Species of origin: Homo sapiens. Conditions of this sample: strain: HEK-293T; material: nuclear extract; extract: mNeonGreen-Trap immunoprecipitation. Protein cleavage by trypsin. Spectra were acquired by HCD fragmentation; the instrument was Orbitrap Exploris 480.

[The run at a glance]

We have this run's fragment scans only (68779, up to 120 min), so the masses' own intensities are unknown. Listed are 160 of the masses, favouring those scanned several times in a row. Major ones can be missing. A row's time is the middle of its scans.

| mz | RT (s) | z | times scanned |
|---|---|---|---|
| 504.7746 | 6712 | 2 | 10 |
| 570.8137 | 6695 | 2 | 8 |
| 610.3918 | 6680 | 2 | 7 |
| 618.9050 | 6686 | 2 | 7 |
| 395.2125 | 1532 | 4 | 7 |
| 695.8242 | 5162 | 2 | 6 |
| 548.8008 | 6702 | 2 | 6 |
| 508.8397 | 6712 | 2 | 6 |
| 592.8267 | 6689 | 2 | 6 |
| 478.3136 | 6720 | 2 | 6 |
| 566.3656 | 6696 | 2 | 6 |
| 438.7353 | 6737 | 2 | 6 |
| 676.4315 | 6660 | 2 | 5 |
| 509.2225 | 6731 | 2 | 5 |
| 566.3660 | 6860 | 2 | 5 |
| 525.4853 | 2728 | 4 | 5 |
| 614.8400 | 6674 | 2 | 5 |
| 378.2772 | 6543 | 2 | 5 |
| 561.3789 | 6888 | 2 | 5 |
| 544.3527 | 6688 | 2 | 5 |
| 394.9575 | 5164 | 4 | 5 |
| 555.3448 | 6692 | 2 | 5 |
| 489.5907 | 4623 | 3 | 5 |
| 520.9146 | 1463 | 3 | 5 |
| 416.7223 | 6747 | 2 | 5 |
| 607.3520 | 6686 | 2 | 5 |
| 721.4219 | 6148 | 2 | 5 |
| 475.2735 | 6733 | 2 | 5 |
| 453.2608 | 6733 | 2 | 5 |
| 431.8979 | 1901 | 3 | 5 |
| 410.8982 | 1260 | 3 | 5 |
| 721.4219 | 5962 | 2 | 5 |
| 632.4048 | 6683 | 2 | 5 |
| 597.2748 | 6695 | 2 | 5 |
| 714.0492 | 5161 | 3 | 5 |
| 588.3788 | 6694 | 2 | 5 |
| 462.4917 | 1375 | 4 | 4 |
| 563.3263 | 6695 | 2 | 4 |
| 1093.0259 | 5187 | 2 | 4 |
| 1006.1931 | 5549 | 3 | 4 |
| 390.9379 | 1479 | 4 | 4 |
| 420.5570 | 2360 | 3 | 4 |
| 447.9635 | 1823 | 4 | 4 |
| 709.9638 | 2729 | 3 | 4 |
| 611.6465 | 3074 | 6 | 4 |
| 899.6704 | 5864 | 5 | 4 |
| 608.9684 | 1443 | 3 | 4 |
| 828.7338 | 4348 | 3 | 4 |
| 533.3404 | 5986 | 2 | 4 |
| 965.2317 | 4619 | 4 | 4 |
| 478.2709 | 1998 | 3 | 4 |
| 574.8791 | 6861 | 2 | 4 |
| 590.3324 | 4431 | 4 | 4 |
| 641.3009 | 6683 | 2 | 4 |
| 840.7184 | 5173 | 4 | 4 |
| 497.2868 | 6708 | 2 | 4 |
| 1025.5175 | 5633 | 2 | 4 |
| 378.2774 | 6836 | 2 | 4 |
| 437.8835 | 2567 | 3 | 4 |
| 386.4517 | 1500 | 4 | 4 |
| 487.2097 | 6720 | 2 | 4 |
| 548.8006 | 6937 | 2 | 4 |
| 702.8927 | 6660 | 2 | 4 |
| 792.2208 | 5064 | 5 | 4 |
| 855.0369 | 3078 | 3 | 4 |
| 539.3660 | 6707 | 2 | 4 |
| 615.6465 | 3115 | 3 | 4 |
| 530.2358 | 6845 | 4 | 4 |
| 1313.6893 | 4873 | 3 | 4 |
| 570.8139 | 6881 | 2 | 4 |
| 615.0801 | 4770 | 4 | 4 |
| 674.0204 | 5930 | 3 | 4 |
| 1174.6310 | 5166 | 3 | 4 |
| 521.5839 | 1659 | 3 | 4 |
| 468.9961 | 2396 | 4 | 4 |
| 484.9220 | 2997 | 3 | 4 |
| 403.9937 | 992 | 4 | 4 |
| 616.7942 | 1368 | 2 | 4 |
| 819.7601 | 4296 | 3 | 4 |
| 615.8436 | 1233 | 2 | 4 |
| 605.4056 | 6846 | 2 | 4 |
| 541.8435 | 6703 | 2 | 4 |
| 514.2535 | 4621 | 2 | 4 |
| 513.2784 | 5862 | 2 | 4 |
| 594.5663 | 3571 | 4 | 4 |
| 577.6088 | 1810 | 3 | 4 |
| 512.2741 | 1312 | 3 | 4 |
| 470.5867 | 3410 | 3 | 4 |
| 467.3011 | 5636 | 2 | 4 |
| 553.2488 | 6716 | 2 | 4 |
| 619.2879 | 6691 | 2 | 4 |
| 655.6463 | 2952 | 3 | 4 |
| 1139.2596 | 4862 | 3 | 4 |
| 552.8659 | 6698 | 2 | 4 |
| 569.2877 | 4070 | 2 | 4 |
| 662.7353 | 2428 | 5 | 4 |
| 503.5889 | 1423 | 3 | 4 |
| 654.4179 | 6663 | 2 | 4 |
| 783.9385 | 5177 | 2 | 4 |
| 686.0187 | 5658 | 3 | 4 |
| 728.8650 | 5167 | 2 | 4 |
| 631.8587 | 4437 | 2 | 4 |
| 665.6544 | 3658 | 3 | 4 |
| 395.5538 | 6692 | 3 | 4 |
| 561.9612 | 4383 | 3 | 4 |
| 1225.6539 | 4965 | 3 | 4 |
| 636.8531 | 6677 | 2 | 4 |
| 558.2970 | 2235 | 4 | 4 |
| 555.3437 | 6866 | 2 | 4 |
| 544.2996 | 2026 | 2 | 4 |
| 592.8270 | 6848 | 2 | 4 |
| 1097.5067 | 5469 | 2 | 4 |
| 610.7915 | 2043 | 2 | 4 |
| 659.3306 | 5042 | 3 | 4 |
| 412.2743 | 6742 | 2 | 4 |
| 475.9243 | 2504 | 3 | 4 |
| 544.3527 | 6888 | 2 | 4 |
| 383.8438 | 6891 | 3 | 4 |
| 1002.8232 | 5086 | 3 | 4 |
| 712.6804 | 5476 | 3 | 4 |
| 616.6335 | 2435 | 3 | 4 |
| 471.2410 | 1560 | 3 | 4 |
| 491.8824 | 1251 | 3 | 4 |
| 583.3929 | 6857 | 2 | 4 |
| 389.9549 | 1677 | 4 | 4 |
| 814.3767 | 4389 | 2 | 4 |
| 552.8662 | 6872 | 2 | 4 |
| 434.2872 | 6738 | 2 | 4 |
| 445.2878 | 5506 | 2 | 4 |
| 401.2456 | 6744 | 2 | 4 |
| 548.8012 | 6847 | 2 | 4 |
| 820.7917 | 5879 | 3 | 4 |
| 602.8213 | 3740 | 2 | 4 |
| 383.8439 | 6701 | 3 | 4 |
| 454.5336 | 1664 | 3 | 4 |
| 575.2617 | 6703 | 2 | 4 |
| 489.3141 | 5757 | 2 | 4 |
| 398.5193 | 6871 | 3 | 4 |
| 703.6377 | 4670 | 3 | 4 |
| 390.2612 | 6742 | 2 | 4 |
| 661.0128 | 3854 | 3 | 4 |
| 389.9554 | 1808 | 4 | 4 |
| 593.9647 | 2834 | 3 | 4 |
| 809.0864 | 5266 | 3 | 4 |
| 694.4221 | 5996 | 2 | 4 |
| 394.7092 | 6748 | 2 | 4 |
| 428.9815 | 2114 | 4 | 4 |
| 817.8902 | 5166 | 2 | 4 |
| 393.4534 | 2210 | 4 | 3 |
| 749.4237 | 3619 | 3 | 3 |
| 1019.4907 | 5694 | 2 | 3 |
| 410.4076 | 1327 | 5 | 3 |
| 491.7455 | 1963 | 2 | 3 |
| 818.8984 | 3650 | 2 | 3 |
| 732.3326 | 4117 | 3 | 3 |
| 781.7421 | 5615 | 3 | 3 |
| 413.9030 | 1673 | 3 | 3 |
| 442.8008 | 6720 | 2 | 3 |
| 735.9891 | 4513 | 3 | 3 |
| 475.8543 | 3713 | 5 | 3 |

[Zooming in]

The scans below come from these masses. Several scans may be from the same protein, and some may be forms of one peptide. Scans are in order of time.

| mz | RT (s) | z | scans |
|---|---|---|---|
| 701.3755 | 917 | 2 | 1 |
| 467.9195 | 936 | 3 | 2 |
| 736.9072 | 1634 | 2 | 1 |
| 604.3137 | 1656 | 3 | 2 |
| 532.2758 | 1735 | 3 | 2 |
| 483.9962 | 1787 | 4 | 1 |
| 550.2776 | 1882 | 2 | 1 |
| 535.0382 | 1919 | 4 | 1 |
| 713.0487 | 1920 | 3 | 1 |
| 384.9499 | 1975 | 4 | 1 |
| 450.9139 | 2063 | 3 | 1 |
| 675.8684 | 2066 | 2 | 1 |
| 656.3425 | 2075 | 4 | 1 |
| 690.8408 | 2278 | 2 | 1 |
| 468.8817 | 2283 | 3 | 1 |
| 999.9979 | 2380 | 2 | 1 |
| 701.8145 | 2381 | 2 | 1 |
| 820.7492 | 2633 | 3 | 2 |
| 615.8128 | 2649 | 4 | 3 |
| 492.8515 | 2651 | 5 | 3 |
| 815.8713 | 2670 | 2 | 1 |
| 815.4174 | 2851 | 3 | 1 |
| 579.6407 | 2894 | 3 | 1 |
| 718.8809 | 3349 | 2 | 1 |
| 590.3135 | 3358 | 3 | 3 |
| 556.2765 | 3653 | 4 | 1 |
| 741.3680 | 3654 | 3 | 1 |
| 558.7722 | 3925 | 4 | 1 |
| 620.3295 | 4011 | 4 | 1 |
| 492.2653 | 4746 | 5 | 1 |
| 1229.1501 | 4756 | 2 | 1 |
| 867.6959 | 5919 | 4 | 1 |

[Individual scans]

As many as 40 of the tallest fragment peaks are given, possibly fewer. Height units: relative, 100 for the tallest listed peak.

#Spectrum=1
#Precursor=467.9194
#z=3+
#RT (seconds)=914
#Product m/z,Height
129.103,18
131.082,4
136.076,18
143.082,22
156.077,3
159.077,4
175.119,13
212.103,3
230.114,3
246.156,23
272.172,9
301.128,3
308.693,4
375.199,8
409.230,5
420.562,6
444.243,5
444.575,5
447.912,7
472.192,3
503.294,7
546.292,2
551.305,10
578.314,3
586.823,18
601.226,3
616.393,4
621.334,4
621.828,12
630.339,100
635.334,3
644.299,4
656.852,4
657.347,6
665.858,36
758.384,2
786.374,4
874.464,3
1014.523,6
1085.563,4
First choice: AASAAREELKEAR (prob. 0.99)
Protein: Lamin-B2 (LMNB2, Q03252)
Explained peaks:
ion	m/z
y1	175.119
y2	246.156
y3	375.199
y4	503.294
y5++	308.693
y7	874.464
y9++	551.305
y10++	586.823
y11++	630.339
y11+++	420.562
y12++	665.858
y12+++	444.243
b2	143.082
b3	230.114
b8	786.374
y10-NH3++	578.314
y11-H2O++	621.334
y11-NH3++	621.828
y12-H2O++	656.852
y12-NH3++	657.347
b3-H2O	212.103
a8	758.384
internal AS-CO	131.082
internal AS	159.077
y12+++ isotope	444.575

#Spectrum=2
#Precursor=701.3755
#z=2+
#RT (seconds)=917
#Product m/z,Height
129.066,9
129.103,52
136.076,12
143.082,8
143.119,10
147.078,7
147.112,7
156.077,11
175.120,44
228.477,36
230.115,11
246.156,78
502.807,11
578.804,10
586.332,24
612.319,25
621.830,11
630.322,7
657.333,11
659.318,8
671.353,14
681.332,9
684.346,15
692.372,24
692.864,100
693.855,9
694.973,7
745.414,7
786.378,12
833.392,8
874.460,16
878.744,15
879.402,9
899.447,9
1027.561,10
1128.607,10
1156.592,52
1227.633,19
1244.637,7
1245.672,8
Same neutral mass as scan 1, in a different charge state and at about the same time. Shared peaks include that scan's b2, b3, b8, y1, y2 and y7.
First choice: AASAAREELKEAR (prob. 0.99)
Protein: Lamin-B2 (LMNB2, Q03252)
Explained peaks:
ion	m/z
y1	175.120
y2	246.156
y6	745.414
y7	874.460
b2	143.082
b3	230.115
b7	657.333
b8	786.378
b9	899.447
b10	1027.561
b11	1156.592
b11++	578.804
b12	1227.633
y11-NH3++	621.830
a11	1128.607
parent-H2O++	692.372
parent-NH3++	692.864

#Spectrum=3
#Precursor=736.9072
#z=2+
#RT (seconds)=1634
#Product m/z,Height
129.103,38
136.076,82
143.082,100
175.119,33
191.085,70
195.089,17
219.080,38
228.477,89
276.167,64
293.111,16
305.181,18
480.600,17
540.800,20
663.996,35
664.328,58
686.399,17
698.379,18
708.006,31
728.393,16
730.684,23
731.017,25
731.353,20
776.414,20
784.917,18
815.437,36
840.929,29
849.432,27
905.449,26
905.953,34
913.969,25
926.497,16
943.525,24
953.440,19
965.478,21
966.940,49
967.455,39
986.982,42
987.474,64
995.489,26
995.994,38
First choice: LRAELDEVNKSAK (prob. 0.90)
Protein: Lamin-B2 (LMNB2, Q03252)
Explained peaks:
ion	m/z
y3	305.181
b6	698.379
b8	926.497
y1-H2O	129.103
parent-NH3++	728.393

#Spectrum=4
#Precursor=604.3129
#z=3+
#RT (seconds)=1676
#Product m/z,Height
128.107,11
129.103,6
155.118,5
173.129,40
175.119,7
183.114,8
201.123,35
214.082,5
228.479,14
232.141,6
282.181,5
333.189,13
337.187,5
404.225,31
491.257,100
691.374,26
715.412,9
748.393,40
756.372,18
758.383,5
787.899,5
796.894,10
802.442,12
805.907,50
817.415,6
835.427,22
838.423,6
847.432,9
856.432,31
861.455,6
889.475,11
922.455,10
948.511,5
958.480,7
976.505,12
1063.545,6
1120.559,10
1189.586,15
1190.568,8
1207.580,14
First choice: VTVSRATSSSSGSLSATGR (prob. 0.99)
Protein: Lamin-B2 (LMNB2, Q03252)
Explained peaks:
ion	m/z
y1	175.119
y2	232.141
y3	333.189
y4	404.225
y5	491.257
y7	691.374
y8	748.393
y9	835.427
y10	922.455
y16++	756.372
y17++	805.907
y18++	856.432
b2	201.123
b7	715.412
b8	802.442
b9	889.475
b10	976.505
b11	1063.545
b12	1120.559
y7-H2O++	337.187
y9-H2O	817.415
y18-H2O++	847.432
b2-H2O	183.114
b3-H2O	282.181
b13-H2O	1189.586
b13-NH3	1190.568
a2	173.129
a10	948.511

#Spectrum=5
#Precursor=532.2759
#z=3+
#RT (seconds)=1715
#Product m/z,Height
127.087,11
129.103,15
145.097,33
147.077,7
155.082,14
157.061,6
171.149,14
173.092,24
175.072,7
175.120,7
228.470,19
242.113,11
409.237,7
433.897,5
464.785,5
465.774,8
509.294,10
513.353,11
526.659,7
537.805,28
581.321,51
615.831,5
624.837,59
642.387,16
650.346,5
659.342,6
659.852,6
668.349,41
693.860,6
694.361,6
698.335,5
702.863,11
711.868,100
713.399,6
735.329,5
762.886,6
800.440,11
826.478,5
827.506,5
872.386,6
First choice: ATSSSSGSLSATGRLGR (prob. 0.99)
Protein: Lamin-B2 (LMNB2, Q03252)
Explained peaks:
ion	m/z
y1	175.120
y8++	409.237
y9++	465.774
y10++	509.294
y11++	537.805
y12++	581.321
y13++	624.837
y14++	668.349
y15++	711.868
b2	173.092
y7-NH3	713.399
y8-NH3	800.440
y13-H2O++	615.831
y14-H2O++	659.342
y15-H2O++	702.863
b2-H2O	155.082
b3-H2O	242.113
a2	145.097
internal SS-CO	147.077
internal SS-H2O	157.061
internal SS	175.072

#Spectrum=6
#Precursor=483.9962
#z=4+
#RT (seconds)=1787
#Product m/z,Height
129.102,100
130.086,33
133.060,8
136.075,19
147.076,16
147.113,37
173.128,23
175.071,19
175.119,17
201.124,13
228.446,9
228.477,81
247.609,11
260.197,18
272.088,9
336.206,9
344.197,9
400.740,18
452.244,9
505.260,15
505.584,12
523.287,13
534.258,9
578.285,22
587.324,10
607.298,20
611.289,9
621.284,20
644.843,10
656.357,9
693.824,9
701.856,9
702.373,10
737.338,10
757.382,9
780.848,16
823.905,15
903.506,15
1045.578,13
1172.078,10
First choice: LSSDQNDKAASAAREELK (prob. 0.99)
Protein: Lamin-B2 (LMNB2, Q03252)
Explained peaks:
ion	m/z
y1	147.113
y2	260.197
y8	903.506
y8++	452.244
y10	1045.578
y10++	523.287
y11++	587.324
y12++	644.843
y13++	701.856
y16+++	578.285
y17+++	607.298
b2	201.124
y1-H2O	129.102
y1-NH3	130.086
y14-NH3++	757.382
b13-H2O++	621.284
a2	173.128

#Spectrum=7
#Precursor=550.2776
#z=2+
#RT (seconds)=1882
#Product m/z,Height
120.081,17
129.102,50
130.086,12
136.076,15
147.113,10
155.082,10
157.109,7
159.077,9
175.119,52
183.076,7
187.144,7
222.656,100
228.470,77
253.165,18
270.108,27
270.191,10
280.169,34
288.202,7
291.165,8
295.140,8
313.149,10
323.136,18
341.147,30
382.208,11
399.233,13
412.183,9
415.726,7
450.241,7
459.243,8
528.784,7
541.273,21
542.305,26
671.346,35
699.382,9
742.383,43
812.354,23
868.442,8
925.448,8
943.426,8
First choice: (-17.03)-QASAAEDRIR (prob. 0.99)
Protein: Lamin-B2 (LMNB2, Q03252)
Explained peaks:
ion	m/z
y1	175.119
y2	288.202
y7++	415.726
y8++	459.243
b2	183.076
b3	270.108
b4	341.147
b5	412.183
b8	812.354
b9	925.448
y1-H2O	157.109
y2-H2O	270.191
y4-NH3	542.305
y5-NH3	671.346
y6-NH3	742.383
y8-H2O++	450.241
b4-H2O	323.136
a2	155.082
a4	313.149
parent-H2O++	541.273
internal AS	159.077

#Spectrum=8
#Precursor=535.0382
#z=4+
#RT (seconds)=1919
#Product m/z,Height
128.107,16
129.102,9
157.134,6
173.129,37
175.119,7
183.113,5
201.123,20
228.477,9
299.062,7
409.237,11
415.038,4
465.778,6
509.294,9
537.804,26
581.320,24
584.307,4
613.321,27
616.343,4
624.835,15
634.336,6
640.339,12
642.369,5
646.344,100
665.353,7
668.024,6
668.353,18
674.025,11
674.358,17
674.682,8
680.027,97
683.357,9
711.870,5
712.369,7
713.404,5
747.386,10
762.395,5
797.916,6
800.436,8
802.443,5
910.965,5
Relative to scan 4, this peptide measures about 326.21 Da heavier. Shared peaks include scan 4's b2, b8 and y1.
First choice: VTVSRATSSSSGSLSATGRLGR (prob. 0.99)
Protein: Lamin-B2 (LMNB2, Q03252)
Explained peaks:
ion	m/z
y1	175.119
y8++	409.237
y9++	465.778
y10++	509.294
y11++	537.804
y12++	581.320
y13++	624.835
y14++	668.353
y15++	711.870
y16++	762.395
y17++	797.916
y18+++	584.307
y19+++	613.321
y20+++	646.344
y21+++	680.027
b2	201.123
b8	802.443
y6-NH3	642.369
y7-NH3	713.404
y8-NH3	800.436
y19-NH3++	910.965
b2-H2O	183.113
a2	173.129
y15++ isotope	712.369

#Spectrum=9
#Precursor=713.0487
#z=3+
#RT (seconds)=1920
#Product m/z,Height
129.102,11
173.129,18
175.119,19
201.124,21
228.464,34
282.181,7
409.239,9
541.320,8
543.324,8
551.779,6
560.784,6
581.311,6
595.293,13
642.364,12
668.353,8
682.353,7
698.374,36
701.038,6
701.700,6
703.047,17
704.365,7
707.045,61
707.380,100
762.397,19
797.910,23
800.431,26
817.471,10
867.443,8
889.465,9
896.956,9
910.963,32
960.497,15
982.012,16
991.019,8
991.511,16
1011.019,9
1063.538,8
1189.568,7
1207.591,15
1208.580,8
The same neutral mass as scan 8, at another charge and at about the same time. Shared peaks include scan 8's b2, y1, y8++, y14++, y16++ and y17++.
First choice: VTVSRATSSSSGSLSATGRLGR (prob. 0.99)
Protein: Lamin-B2 (LMNB2, Q03252)
Explained peaks:
ion	m/z
y1	175.119
y8	817.471
y8++	409.239
y14++	668.353
y16++	762.397
y17++	797.910
b2	201.124
b5	543.324
b9	889.465
b11	1063.538
b12++	560.784
b13	1207.591
b15++	704.365
b19++	896.956
b21++	982.012
y5-NH3	541.320
y6-NH3	642.364
y8-NH3	800.431
y18-NH3++	867.443
y19-NH3++	910.963
y20-NH3++	960.497
y21-NH3++	1011.019
b3-H2O	282.181
b7-NH3	698.374
b12-H2O++	551.779
b13-H2O	1189.568
b13-H2O++	595.293
a2	173.129
parent-H2O+++	707.045
parent-NH3+++	707.380

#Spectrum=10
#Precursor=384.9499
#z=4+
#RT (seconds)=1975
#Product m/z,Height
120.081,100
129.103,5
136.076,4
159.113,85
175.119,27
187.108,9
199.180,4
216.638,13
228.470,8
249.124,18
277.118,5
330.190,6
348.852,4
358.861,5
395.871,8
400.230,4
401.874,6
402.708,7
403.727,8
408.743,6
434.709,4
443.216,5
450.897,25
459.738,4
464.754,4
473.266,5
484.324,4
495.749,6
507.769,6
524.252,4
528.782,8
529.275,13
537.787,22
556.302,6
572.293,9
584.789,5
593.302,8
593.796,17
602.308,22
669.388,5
First choice: SVFEEEVRETRR (prob. 0.99)
Protein: Lamin-B2 (LMNB2, Q03252)
Explained peaks:
ion	m/z
y1	175.119
y3++	216.638
y6++	408.743
y7++	473.266
y8++	537.787
y8+++	358.861
y9++	602.308
y9+++	401.874
y10+++	450.897
b2	187.108
y6-NH3++	400.230
y7-NH3++	464.754
y8-H2O++	528.782
y8-NH3++	529.275
y9-H2O++	593.302
y9-NH3++	593.796
a2	159.113
internal FE-CO	249.124
internal FE	277.118
imm. F	120.081

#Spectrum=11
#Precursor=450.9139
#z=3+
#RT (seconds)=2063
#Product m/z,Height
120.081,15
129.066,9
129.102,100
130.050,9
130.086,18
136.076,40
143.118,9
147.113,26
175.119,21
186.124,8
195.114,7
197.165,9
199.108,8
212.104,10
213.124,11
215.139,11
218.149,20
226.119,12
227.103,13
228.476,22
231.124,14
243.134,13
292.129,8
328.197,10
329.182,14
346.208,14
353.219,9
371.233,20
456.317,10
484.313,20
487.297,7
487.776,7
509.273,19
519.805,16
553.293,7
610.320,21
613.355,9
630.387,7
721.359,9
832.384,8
First choice: KLELEQTYQAK (prob. 0.99)
Protein: Lamin-B2 (LMNB2, Q03252)
Explained peaks:
ion	m/z
y1	147.113
y2	218.149
y3	346.208
y4	509.273
y5	610.320
b3	371.233
b4	484.313
b5	613.355
y1-H2O	129.102
y1-NH3	130.086
y3-H2O	328.197
y3-NH3	329.182
b3-H2O	353.219
a4	456.317
imm. Y	136.076

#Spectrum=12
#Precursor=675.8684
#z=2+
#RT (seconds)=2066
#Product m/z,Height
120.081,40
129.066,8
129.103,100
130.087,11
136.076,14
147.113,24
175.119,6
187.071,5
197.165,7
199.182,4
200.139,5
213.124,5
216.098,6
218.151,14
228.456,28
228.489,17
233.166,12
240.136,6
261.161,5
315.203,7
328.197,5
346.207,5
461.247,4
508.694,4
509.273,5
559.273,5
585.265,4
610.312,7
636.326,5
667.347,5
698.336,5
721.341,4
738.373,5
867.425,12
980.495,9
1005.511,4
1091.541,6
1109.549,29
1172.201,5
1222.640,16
The same neutral mass as scan 11, at another charge and at about the same time. Recurring here: that scan's y1, y2, y3, y4 and y5.
First choice: KLELEQTYQAK (prob. 0.99)
Protein: Lamin-B2 (LMNB2, Q03252)
Explained peaks:
ion	m/z
y1	147.113
y2	218.151
y3	346.207
y4	509.273
y5	610.312
y6	738.373
y7	867.425
y8	980.495
y9	1109.549
y10	1222.640
b8	1005.511
y1-H2O	129.103
y1-NH3	130.087
y2-H2O	200.139
y3-H2O	328.197
y6-NH3	721.341
y9-H2O	1091.541
parent-NH3++	667.347
imm. Y	136.076

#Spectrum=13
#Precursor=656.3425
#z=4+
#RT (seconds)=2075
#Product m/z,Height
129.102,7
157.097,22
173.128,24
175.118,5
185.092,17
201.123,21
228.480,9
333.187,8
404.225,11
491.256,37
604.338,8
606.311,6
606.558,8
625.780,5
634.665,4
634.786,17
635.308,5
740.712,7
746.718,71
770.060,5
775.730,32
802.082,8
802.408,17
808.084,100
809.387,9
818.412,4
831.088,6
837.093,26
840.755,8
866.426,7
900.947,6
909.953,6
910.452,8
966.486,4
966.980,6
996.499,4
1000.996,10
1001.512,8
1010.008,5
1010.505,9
Relative to scan 4, this peptide measures about 811.42 Da heavier. Shared peaks include that scan's y1, y3, y4 and y5.
First choice: LSPSPSSRVTVSRATSSSSGSLSATGR (prob. 0.90)
Protein: Lamin-B2 (LMNB2, Q03252)
Explained peaks:
ion	m/z
y1	175.118
y3	333.187
y4	404.225
y5	491.256
y6	604.338
y23+++	746.718
y24+++	775.730
y25+++	808.084
y25++++	606.311
y26+++	837.093
b2	201.123
b20++	966.486
b21++	1010.008
b21-H2O++	1000.996
a2	173.128
internal SP-CO	157.097
internal SP	185.092
y25++++ isotope	606.558
b20++ isotope	966.980
b21++ isotope	1010.505

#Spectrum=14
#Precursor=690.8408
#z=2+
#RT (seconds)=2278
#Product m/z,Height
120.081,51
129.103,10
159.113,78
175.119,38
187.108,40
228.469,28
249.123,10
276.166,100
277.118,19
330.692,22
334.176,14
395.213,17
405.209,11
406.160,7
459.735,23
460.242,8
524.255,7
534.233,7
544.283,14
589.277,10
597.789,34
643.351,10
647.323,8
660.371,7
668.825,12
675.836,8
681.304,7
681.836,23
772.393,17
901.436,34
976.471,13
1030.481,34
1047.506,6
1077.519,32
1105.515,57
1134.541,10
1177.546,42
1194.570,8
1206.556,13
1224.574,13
Relative to scan 10, the neutral mass is about 156.10 Da lighter. Recurring here: that scan's b2 and y1. Shifted by that mass, divided by the ion's charge: scan 10's y6++ to 330.692 (y5++ here), y7++ to 395.213 (y6++ here), y8++ to 459.735 (y7++ here), y9++ to 524.255 (y8++ here).
First choice: SVFEEEVRETR (prob. 0.99)
Protein: Lamin-B2 (LMNB2, Q03252)
Explained peaks:
ion	m/z
y1	175.119
y2	276.166
y3	405.209
y5	660.371
y5++	330.692
y6++	395.213
y7++	459.735
y8	1047.506
y8++	524.255
y9	1194.570
y9++	597.789
y10++	647.323
b2	187.108
b3	334.176
b8	976.471
b9	1105.515
b10	1206.556
y4-NH3	544.283
y5-NH3	643.351
y6-NH3	772.393
y7-NH3	901.436
y8-NH3	1030.481
y9-NH3	1177.546
y9-NH3++	589.277
a2	159.113
a9	1077.519
parent-H2O++	681.836
internal FE-CO	249.123
internal FE	277.118
internal FEE	406.160
imm. F	120.081

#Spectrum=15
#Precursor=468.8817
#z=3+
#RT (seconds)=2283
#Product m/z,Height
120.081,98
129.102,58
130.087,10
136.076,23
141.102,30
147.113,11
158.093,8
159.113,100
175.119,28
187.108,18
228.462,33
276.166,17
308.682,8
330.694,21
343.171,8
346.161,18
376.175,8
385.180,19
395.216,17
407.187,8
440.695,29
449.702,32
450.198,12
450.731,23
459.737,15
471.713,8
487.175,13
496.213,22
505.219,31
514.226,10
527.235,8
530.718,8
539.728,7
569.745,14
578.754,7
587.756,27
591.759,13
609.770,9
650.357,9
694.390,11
Compared with scan 14, this peptide measures about 23.96 Da heavier. Recurring here: scan 14's b2, y1, y2, y5++, y6++ and y7++. Shifted by that mass, divided by the ion's charge: scan 14's y9++ to 609.770.
First choice: SVFEEEVRETR and an aluminium ion in place of three protons (+23.958 Da), position not fixed by the fragments (prob. 0.90)
Protein: Lamin-B2 (LMNB2, Q03252)
Explained peaks:
ion	m/z
y1	175.119
y2	276.166
y5++	330.694
y6++	395.216
y7++	459.737
y9++	609.770
b2	187.108
b4	487.175
y1-NH3	158.093
y7-H2O++	450.731
y8-H2O++	527.235
a2	159.113
imm. F	120.081

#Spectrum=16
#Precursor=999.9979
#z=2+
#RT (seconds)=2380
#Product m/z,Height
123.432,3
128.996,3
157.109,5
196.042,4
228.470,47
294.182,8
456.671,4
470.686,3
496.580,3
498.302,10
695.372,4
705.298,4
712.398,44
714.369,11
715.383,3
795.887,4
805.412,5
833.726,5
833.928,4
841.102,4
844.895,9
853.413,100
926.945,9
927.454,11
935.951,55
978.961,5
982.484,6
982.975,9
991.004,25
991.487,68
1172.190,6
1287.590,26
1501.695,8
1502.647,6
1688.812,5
First choice: RLVEVDSSRQQEYDFK (prob. 0.90)
Protein: Lamin-B2 (LMNB2, Q03252)
Explained peaks:
ion	m/z
y2	294.182
y10	1287.590
y12	1501.695
b4	498.302
b6	712.398
b12++	714.369
b13++	795.887
b14++	853.413
b15++	926.945
b6-NH3	695.372
b14-NH3	1688.812
b14-NH3++	844.895
parent-H2O++	991.004
parent-NH3++	991.487
b15++ isotope	927.454

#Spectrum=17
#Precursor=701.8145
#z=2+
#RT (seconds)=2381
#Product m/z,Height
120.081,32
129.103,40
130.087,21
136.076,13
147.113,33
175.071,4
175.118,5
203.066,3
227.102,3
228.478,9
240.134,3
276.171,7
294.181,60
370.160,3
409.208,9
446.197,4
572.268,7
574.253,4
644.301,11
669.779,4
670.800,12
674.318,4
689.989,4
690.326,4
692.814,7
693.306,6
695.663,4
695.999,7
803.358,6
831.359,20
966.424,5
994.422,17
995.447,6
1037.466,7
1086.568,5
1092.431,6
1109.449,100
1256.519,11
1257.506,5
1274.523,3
First choice: DSSRQQEYDFK (prob. 0.99)
Protein: Lamin-B2 (LMNB2, Q03252)
Explained peaks:
ion	m/z
y1	147.113
y2	294.181
y3	409.208
y4	572.268
y10++	644.301
b2	203.066
b4	446.197
b5	574.253
b7	831.359
b8	994.422
b9	1109.449
b10	1256.519
y1-H2O	129.103
y1-NH3	130.087
y2-H2O	276.171
b9-NH3	1092.431
a2	175.071
a8	966.424
parent-H2O++	692.814
parent-NH3++	693.306
imm. F	120.081
imm. Y	136.076

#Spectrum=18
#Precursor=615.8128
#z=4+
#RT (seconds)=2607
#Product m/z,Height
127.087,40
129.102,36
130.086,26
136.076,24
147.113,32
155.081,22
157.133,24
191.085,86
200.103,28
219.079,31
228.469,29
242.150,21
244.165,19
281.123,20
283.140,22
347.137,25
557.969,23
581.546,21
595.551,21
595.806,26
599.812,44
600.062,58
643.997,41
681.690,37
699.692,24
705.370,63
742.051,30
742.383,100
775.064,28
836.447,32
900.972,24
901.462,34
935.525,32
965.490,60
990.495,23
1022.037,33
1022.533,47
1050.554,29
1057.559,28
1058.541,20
First choice: M(+15.99)AQALEELRSQHDEQVRLYK (prob. 0.99)
Protein: Lamin-B2 (LMNB2, Q03252)
Explained peaks:
ion	m/z
y1	147.113
y7	935.525
y8	1050.554
y13++	836.447
y13+++	557.969
y14++	900.972
y15++	965.490
y15+++	643.997
y16++	1022.037
y16+++	681.690
y17++	1057.559
y17+++	705.370
b2	219.079
b3	347.137
b9	1058.541
y1-H2O	129.102
y1-NH3	130.086
b2-CH4SO	155.081
b3-CH4SO	283.140
a2	191.085
parent-CH4SO++++	599.812
internal AQ	200.103
imm. Y	136.076
parent-CH4SO++++ isotope	600.062
y16++ isotope	1022.533

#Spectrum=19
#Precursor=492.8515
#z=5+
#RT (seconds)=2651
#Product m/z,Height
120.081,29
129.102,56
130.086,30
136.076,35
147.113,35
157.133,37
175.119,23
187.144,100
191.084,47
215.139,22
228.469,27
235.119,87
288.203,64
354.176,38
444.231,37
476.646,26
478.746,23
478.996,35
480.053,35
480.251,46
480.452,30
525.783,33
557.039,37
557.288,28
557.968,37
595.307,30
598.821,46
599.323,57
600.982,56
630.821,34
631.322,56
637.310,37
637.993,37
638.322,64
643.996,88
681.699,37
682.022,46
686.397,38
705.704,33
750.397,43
Same neutral mass as scan 18, in a different charge state. The peaks in common include that scan's y1, y13+++ and y15+++.
First choice: M(+15.99)AQALEELRSQHDEQVRLYK (prob. 0.90)
Protein: Lamin-B2 (LMNB2, Q03252)
Explained peaks:
ion	m/z
y1	147.113
y8++	525.783
y13+++	557.968
y14+++	600.982
y15+++	643.996
b11++	637.310
y1-H2O	129.102
y1-NH3	130.086
b4-CH4SO	354.176
a2	191.084
parent-CH4SO^5	480.053
imm. Y	136.076
parent-CH4SO^5 isotope	480.251
parent-CH4SO^5 2nd isotope	480.452

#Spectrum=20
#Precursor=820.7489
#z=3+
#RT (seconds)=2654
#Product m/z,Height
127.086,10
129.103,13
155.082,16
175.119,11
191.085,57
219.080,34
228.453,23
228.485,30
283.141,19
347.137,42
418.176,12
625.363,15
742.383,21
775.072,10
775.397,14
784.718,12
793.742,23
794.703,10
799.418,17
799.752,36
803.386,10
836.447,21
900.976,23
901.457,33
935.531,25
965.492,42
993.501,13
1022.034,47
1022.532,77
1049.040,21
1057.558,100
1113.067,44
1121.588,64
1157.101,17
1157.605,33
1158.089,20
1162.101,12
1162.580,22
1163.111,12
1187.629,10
Same neutral mass as scan 18, in a different charge state. The peaks in common include scan 18's b2, b3, y7, y13++, y14++, y15++, y16++ and y17++.
First choice: M(+15.99)AQALEELRSQHDEQVRLYK (prob. 0.90)
Protein: Lamin-B2 (LMNB2, Q03252)
Explained peaks:
ion	m/z
y7	935.531
y9	1187.629
y13++	836.447
y14++	900.976
y15++	965.492
y16++	1022.034
y17++	1057.558
y18++	1121.588
y19++	1157.101
b2	219.080
b3	347.137
b4	418.176
y1-H2O	129.103
y17-NH3++	1049.040
y18-NH3++	1113.067
b2-CH4SO	155.082
b3-CH4SO	283.141
a2	191.085
parent-CH4SO+++	799.418
parent-CH4SO+++ isotope	799.752
y16++ isotope	1022.532
y19++ isotope	1157.605

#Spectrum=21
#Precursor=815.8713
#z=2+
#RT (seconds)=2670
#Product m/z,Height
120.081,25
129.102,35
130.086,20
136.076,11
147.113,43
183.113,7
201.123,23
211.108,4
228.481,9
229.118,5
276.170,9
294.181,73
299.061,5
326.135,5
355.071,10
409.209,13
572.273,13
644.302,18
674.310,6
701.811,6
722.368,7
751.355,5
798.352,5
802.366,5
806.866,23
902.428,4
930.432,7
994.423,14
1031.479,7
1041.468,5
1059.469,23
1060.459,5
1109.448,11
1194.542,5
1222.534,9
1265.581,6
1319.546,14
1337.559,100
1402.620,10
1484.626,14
Compared with scan 17, the neutral mass is about 228.11 Da heavier. The peaks in common include scan 17's y1, y2, y3, y4 and y10++. Shifted by that mass: scan 17's b4 to 674.310 (b6 here), b5 to 802.366 (b7 here), b7 to 1059.469 (b9 here), b8 to 1222.534 (b10 here), b9 to 1337.559 (b11 here).
First choice: EVDSSRQQEYDFK (prob. 0.99)
Protein: Lamin-B2 (LMNB2, Q03252)
Explained peaks:
ion	m/z
y1	147.113
y2	294.181
y3	409.209
y4	572.273
y10++	644.302
y11	1402.620
y11++	701.811
y12++	751.355
b2	229.118
b6	674.310
b7	802.366
b8	930.432
b9	1059.469
b10	1222.534
b11	1337.559
b12	1484.626
y1-H2O	129.102
y1-NH3	130.086
y2-H2O	276.170
b2-H2O	211.108
b3-H2O	326.135
b9-H2O	1041.468
b11-H2O	1319.546
a2	201.123
a8	902.428
a9	1031.479
a10	1194.542
parent-H2O++	806.866
imm. F	120.081
imm. Y	136.076

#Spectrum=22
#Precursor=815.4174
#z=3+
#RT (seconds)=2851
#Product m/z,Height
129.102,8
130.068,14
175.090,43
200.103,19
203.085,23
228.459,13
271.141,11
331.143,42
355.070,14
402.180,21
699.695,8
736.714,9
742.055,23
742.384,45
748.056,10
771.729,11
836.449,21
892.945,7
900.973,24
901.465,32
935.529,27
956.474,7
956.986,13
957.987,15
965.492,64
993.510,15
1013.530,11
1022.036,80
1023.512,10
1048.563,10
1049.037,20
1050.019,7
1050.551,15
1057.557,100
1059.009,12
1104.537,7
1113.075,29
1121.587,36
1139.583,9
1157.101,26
Compared with scan 18, this peptide measures about 15.99 Da lighter. Shared peaks include that scan's y7, y8, y13++, y14++, y15++, y16++ and y17++. Moved by the same mass: that scan's b2 to 203.085, b3 to 331.143.
First choice: MAQALEELRSQHDEQVRLYK (prob. 0.90)
Protein: Lamin-B2 (LMNB2, Q03252)
Explained peaks:
ion	m/z
y7	935.529
y8	1050.551
y13++	836.449
y14++	900.973
y15++	965.492
y16++	1022.036
y17++	1057.557
y18++	1121.587
y18+++	748.056
y19++	1157.101
b2	203.085
b3	331.143
b4	402.180
y1-H2O	129.102
y15-NH3++	956.986
y16-NH3++	1013.530
y17-NH3++	1049.037
y18-NH3++	1113.075
a2	175.090
internal AQ	200.103
internal AQA	271.141

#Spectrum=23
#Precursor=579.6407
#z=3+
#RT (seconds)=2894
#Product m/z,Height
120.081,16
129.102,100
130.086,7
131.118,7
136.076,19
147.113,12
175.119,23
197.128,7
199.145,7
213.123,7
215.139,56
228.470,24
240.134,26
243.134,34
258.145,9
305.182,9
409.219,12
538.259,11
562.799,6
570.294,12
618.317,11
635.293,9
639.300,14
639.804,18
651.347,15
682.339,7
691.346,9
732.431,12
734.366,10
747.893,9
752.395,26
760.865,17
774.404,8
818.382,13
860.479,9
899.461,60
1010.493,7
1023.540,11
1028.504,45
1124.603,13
First choice: LELEQTYQAKLDSAK (prob. 0.99)
Protein: Lamin-B2 (LMNB2, Q03252)
Explained peaks:
ion	m/z
y1	147.113
y3	305.182
y7	732.431
y8	860.479
y9	1023.540
y10	1124.603
y10++	562.799
y12++	691.346
y13++	747.893
b2	243.134
y1-H2O	129.102
y1-NH3	130.086
y5-H2O++	258.145
y11-NH3++	618.317
y12-H2O++	682.339
a2	215.139
imm. Y	136.076
Probable co-eluting peptide: KEFTLEFSR, 2+, precursor 578.80. Ions: y1 175.119, y3 409.219, y4 538.259, y5 651.347, y6 752.395, y7 899.461, y8 1028.504

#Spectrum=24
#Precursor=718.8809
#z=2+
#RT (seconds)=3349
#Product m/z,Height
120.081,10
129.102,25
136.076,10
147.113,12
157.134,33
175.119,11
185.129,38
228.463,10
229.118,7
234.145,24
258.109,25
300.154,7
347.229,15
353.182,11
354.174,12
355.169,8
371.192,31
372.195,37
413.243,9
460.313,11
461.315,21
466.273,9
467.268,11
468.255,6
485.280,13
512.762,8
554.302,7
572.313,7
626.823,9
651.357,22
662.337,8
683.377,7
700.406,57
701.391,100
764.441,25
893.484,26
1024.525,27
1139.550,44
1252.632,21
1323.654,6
First choice: LALDMEINAYRK (prob. 0.99)
Protein: Lamin-B2 (LMNB2, Q03252)
Explained peaks:
ion	m/z
y1	147.113
y3	466.273
y5	651.357
y6	764.441
y7	893.484
y8	1024.525
y8++	512.762
y9	1139.550
y10	1252.632
y10++	626.823
y11++	662.337
b2	185.129
b4	413.243
y1-H2O	129.102
a2	157.134
internal ALD	300.154
imm. Y	136.076

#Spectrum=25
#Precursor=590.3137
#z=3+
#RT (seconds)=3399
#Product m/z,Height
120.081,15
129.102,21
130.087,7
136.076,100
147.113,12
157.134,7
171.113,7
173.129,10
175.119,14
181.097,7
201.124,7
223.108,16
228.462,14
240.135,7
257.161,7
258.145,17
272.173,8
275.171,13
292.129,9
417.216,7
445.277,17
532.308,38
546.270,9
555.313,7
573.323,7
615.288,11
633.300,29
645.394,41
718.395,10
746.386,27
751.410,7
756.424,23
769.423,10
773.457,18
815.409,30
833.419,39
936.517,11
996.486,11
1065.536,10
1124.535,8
First choice: M(+15.99)RLESLSYQLSGLQK (prob. 0.99)
Protein: Lamin-B2 (LMNB2, Q03252)
Explained peaks:
ion	m/z
y1	147.113
y2	275.171
y4	445.277
y5	532.308
y6	645.394
y7	773.457
y8	936.517
b4	546.270
b5	633.300
b6	746.386
b7	833.419
b7++	417.216
b8	996.486
b9	1124.535
y1-H2O	129.102
y1-NH3	130.087
y2-H2O	257.161
y2-NH3	258.145
y7-NH3	756.424
b5-H2O	615.288
b7-CH4SO	769.423
b7-H2O	815.409
a6	718.395
internal GL	171.113
internal SL-CO	173.129
internal SL	201.124
internal YQ	292.129
imm. Y	136.076

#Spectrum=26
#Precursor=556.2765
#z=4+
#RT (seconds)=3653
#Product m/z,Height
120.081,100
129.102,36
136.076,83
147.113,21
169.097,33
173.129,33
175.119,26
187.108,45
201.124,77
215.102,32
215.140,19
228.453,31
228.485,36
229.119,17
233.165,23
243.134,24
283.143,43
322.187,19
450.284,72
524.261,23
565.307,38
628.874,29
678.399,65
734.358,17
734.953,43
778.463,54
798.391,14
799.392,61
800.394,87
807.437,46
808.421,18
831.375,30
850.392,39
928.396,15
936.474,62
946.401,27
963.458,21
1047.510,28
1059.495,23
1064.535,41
First choice: VDLENRCQSLQEELDFRK (prob. 0.90)
Protein: Lamin-B2 (LMNB2, Q03252)
Explained peaks:
ion	m/z
y1	147.113
y3	450.284
y4	565.307
y5	678.399
y6	807.437
y7	936.474
y8	1064.535
b2	215.102
y1-H2O	129.102
y8-NH3	1047.510
y8-NH3++	524.261
a2	187.108
imm. F	120.081

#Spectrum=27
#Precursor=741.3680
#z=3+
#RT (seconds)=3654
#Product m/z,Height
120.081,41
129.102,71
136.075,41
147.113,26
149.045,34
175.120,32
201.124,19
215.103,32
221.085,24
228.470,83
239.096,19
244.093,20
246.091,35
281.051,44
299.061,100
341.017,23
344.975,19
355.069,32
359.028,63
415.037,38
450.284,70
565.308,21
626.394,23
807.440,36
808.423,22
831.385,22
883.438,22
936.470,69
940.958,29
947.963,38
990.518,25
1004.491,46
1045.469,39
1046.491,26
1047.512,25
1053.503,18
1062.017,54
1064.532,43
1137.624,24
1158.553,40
The same neutral mass as scan 26, in a different charge state and at about the same time. Shared peaks include scan 26's b2, y1, y3, y4, y6, y7 and y8.
First choice: VDLENRCQSLQEELDFRK (prob. 0.99)
Protein: Lamin-B2 (LMNB2, Q03252)
Explained peaks:
ion	m/z
y1	147.113
y3	450.284
y4	565.308
y6	807.440
y7	936.470
y8	1064.532
y14++	883.438
y15++	947.963
y16++	1004.491
y17++	1062.017
b2	215.103
b9	1045.469
b10	1158.553
y1-H2O	129.102
y8-NH3	1047.512
y17-NH3++	1053.503
internal SL	201.124
internal EN	244.093
imm. F	120.081

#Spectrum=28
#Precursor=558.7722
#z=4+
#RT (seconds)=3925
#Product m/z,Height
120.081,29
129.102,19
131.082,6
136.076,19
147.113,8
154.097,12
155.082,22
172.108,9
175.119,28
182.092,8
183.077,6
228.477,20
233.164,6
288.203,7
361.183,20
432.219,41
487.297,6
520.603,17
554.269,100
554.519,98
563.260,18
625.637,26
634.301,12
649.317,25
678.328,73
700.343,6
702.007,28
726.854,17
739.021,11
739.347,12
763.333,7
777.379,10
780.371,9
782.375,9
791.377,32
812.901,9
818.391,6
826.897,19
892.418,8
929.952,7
First choice: QASAAEDRIRELEEAMAGER (prob. 0.99)
Protein: Lamin-B2 (LMNB2, Q03252)
Explained peaks:
ion	m/z
y1	175.119
y3	361.183
y4	432.219
y5	563.260
y6	634.301
y7	763.333
y13+++	520.603
y16+++	625.637
y17+++	649.317
y18+++	678.328
y19+++	702.007
b2-H2O	182.092
b2-NH3	183.077
b13-NH3++	726.854
b14-NH3++	791.377
b15-NH3++	826.897
b16-NH3++	892.418
a2	172.108
parent-H2O++++	554.269
parent-NH3++++	554.519

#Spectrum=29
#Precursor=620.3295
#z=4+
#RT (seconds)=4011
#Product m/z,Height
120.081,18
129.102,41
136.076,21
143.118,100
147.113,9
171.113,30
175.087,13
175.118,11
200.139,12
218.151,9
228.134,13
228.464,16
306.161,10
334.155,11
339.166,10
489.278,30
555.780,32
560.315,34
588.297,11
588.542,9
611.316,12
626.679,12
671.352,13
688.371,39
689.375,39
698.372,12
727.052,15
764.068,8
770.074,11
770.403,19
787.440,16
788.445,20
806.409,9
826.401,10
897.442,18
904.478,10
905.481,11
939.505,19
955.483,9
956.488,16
First choice: GLESDVAELRAQLAKAEDGHAVAK (prob. 0.90)
Protein: Lamin-B2 (LMNB2, Q03252)
Explained peaks:
ion	m/z
y1	147.113
y2	218.151
y8	826.401
y9	897.442
y18++	939.505
y18+++	626.679
y21+++	727.052
y22+++	770.074
b2	171.113
y1-H2O	129.102
y2-H2O	200.139
a2	143.118
y22+++ isotope	770.403

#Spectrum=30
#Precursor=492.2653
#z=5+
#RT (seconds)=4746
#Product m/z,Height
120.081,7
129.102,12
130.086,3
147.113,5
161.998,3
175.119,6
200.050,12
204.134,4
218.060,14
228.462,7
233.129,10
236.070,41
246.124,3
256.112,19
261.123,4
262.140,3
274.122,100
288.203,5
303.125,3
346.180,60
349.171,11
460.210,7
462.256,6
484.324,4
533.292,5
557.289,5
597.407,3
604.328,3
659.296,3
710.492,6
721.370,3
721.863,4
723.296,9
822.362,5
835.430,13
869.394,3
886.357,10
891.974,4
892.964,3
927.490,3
First choice: VKDLESLFHRSEVELAAALSDK (prob. 0.90)
Protein: Lamin-B2 (LMNB2, Q03252)
Explained peaks:
ion	m/z
y1	147.113
y2	262.140
y3	349.171
y4	462.256
y5	533.292
y6	604.328
b12++	721.370
b14++	835.430
b14+++	557.289
b15++	891.974
b16++	927.490
y1-H2O	129.102
y1-NH3	130.086
imm. F	120.081

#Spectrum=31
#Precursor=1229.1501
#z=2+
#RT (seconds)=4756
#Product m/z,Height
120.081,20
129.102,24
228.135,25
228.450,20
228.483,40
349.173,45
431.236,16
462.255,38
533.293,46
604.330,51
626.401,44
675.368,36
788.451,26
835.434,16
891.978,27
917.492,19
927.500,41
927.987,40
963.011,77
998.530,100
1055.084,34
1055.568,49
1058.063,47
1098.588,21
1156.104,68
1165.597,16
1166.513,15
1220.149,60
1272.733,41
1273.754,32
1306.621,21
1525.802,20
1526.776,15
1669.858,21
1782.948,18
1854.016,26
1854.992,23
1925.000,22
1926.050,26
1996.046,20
Same neutral mass as scan 30, in a different charge state and at about the same time. Shared peaks include scan 30's b14++, b15++, b16++, y3, y4, y5 and y6.
First choice: VKDLESLFHRSEVELAAALSDK (prob. 0.99)
Protein: Lamin-B2 (LMNB2, Q03252)
Explained peaks:
ion	m/z
y3	349.173
y4	462.255
y5	533.293
y6	604.330
y7	675.368
y8	788.451
y9	917.492
y14	1525.802
y19++	1058.063
b14	1669.858
b14++	835.434
b15	1782.948
b15++	891.978
b16++	927.500
b17	1925.000
b17++	963.011
b18	1996.046
b18++	998.530
b20++	1098.588
b21++	1156.104
y1-H2O	129.102
y17-H2O	1854.992
y17-H2O++	927.987
parent-H2O++	1220.149
imm. F	120.081

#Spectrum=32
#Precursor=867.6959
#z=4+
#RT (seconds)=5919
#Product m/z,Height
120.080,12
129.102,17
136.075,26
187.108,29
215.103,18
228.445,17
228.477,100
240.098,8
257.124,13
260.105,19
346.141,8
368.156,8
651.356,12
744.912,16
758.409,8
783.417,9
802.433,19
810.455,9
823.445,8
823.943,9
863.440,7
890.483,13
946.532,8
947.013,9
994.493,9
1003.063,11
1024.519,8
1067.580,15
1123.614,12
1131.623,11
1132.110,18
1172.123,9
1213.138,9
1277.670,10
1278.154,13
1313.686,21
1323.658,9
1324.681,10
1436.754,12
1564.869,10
First choice: DVMQQQLAEYQELLDVKLALDMEINAYRK (prob. 0.90)
Protein: Lamin-B2 (LMNB2, Q03252)
Explained peaks:
ion	m/z
y5	651.356
y8	1024.519
y11	1323.658
y12	1436.754
y13	1564.869
y16++	946.532
y17++	1003.063
y18++	1067.580
y19++	1131.623
y20++	1213.138
y21++	1277.670
b2	215.103
b3	346.141
y1-H2O	129.102
y14-H2O++	823.445
y14-NH3++	823.943
a2	187.108
parent-NH3++++	863.440
imm. Y	136.075

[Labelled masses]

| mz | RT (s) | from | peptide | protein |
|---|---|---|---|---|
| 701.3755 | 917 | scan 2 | AASAAREELKEAR | LMNB2 |
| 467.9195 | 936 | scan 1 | AASAAREELKEAR | LMNB2 |
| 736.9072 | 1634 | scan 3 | LRAELDEVNKSAK | LMNB2 |
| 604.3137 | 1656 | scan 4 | VTVSRATSSSSGSLSATGR | LMNB2 |
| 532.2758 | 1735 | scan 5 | ATSSSSGSLSATGRLGR | LMNB2 |
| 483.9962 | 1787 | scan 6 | LSSDQNDKAASAAREELK | LMNB2 |
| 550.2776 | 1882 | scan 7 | (-17.03)-QASAAEDRIR | LMNB2 |
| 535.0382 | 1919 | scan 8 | VTVSRATSSSSGSLSATGRLGR | LMNB2 |
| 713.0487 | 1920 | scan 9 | VTVSRATSSSSGSLSATGRLGR | LMNB2 |
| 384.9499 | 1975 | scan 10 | SVFEEEVRETRR | LMNB2 |
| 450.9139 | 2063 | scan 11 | KLELEQTYQAK | LMNB2 |
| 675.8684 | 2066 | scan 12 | KLELEQTYQAK | LMNB2 |
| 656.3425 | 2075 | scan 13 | LSPSPSSRVTVSRATSSSSGSLSATGR | LMNB2 |
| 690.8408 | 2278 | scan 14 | SVFEEEVRETR | LMNB2 |
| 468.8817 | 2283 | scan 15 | SVFEEEVRETR plus an aluminium ion in place of three protons (+23.958 Da), site not determined | LMNB2 |
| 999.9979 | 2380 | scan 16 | RLVEVDSSRQQEYDFK | LMNB2 |
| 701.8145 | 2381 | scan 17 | DSSRQQEYDFK | LMNB2 |
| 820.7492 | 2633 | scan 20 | M(+15.99)AQALEELRSQHDEQVRLYK | LMNB2 |
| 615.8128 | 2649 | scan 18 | M(+15.99)AQALEELRSQHDEQVRLYK | LMNB2 |
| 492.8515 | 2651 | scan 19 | M(+15.99)AQALEELRSQHDEQVRLYK | LMNB2 |
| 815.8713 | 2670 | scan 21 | EVDSSRQQEYDFK | LMNB2 |
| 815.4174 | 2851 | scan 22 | MAQALEELRSQHDEQVRLYK | LMNB2 |
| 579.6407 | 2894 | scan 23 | LELEQTYQAKLDSAK | LMNB2 |
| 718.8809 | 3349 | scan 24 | LALDMEINAYRK | LMNB2 |
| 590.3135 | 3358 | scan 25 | M(+15.99)RLESLSYQLSGLQK | LMNB2 |
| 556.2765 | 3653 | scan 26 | VDLENRCQSLQEELDFRK | LMNB2 |
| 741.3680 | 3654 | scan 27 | VDLENRCQSLQEELDFRK | LMNB2 |
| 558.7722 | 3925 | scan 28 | QASAAEDRIRELEEAMAGER | LMNB2 |
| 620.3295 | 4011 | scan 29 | GLESDVAELRAQLAKAEDGHAVAK | LMNB2 |
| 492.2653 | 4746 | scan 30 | VKDLESLFHRSEVELAAALSDK | LMNB2 |
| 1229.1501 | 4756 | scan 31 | VKDLESLFHRSEVELAAALSDK | LMNB2 |
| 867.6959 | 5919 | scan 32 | DVMQQQLAEYQELLDVKLALDMEINAYRK | LMNB2 |

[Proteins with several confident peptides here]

- Scans 1, 2, 3, 4, 5, 6, 7, 8, 9, 10, 11, 12, 13, 14, 15, 16, 17, 18, 19, 20, 21, 22, 23, 24, 25, 26, 27, 28, 29, 30, 31 and 32: 23 peptides of Lamin-B2 (LMNB2, Q03252). These scans cover residues 124-136, 149-170, 172-195, 206-235, 240-346, 365-393 and 404-433 of its 620 residues.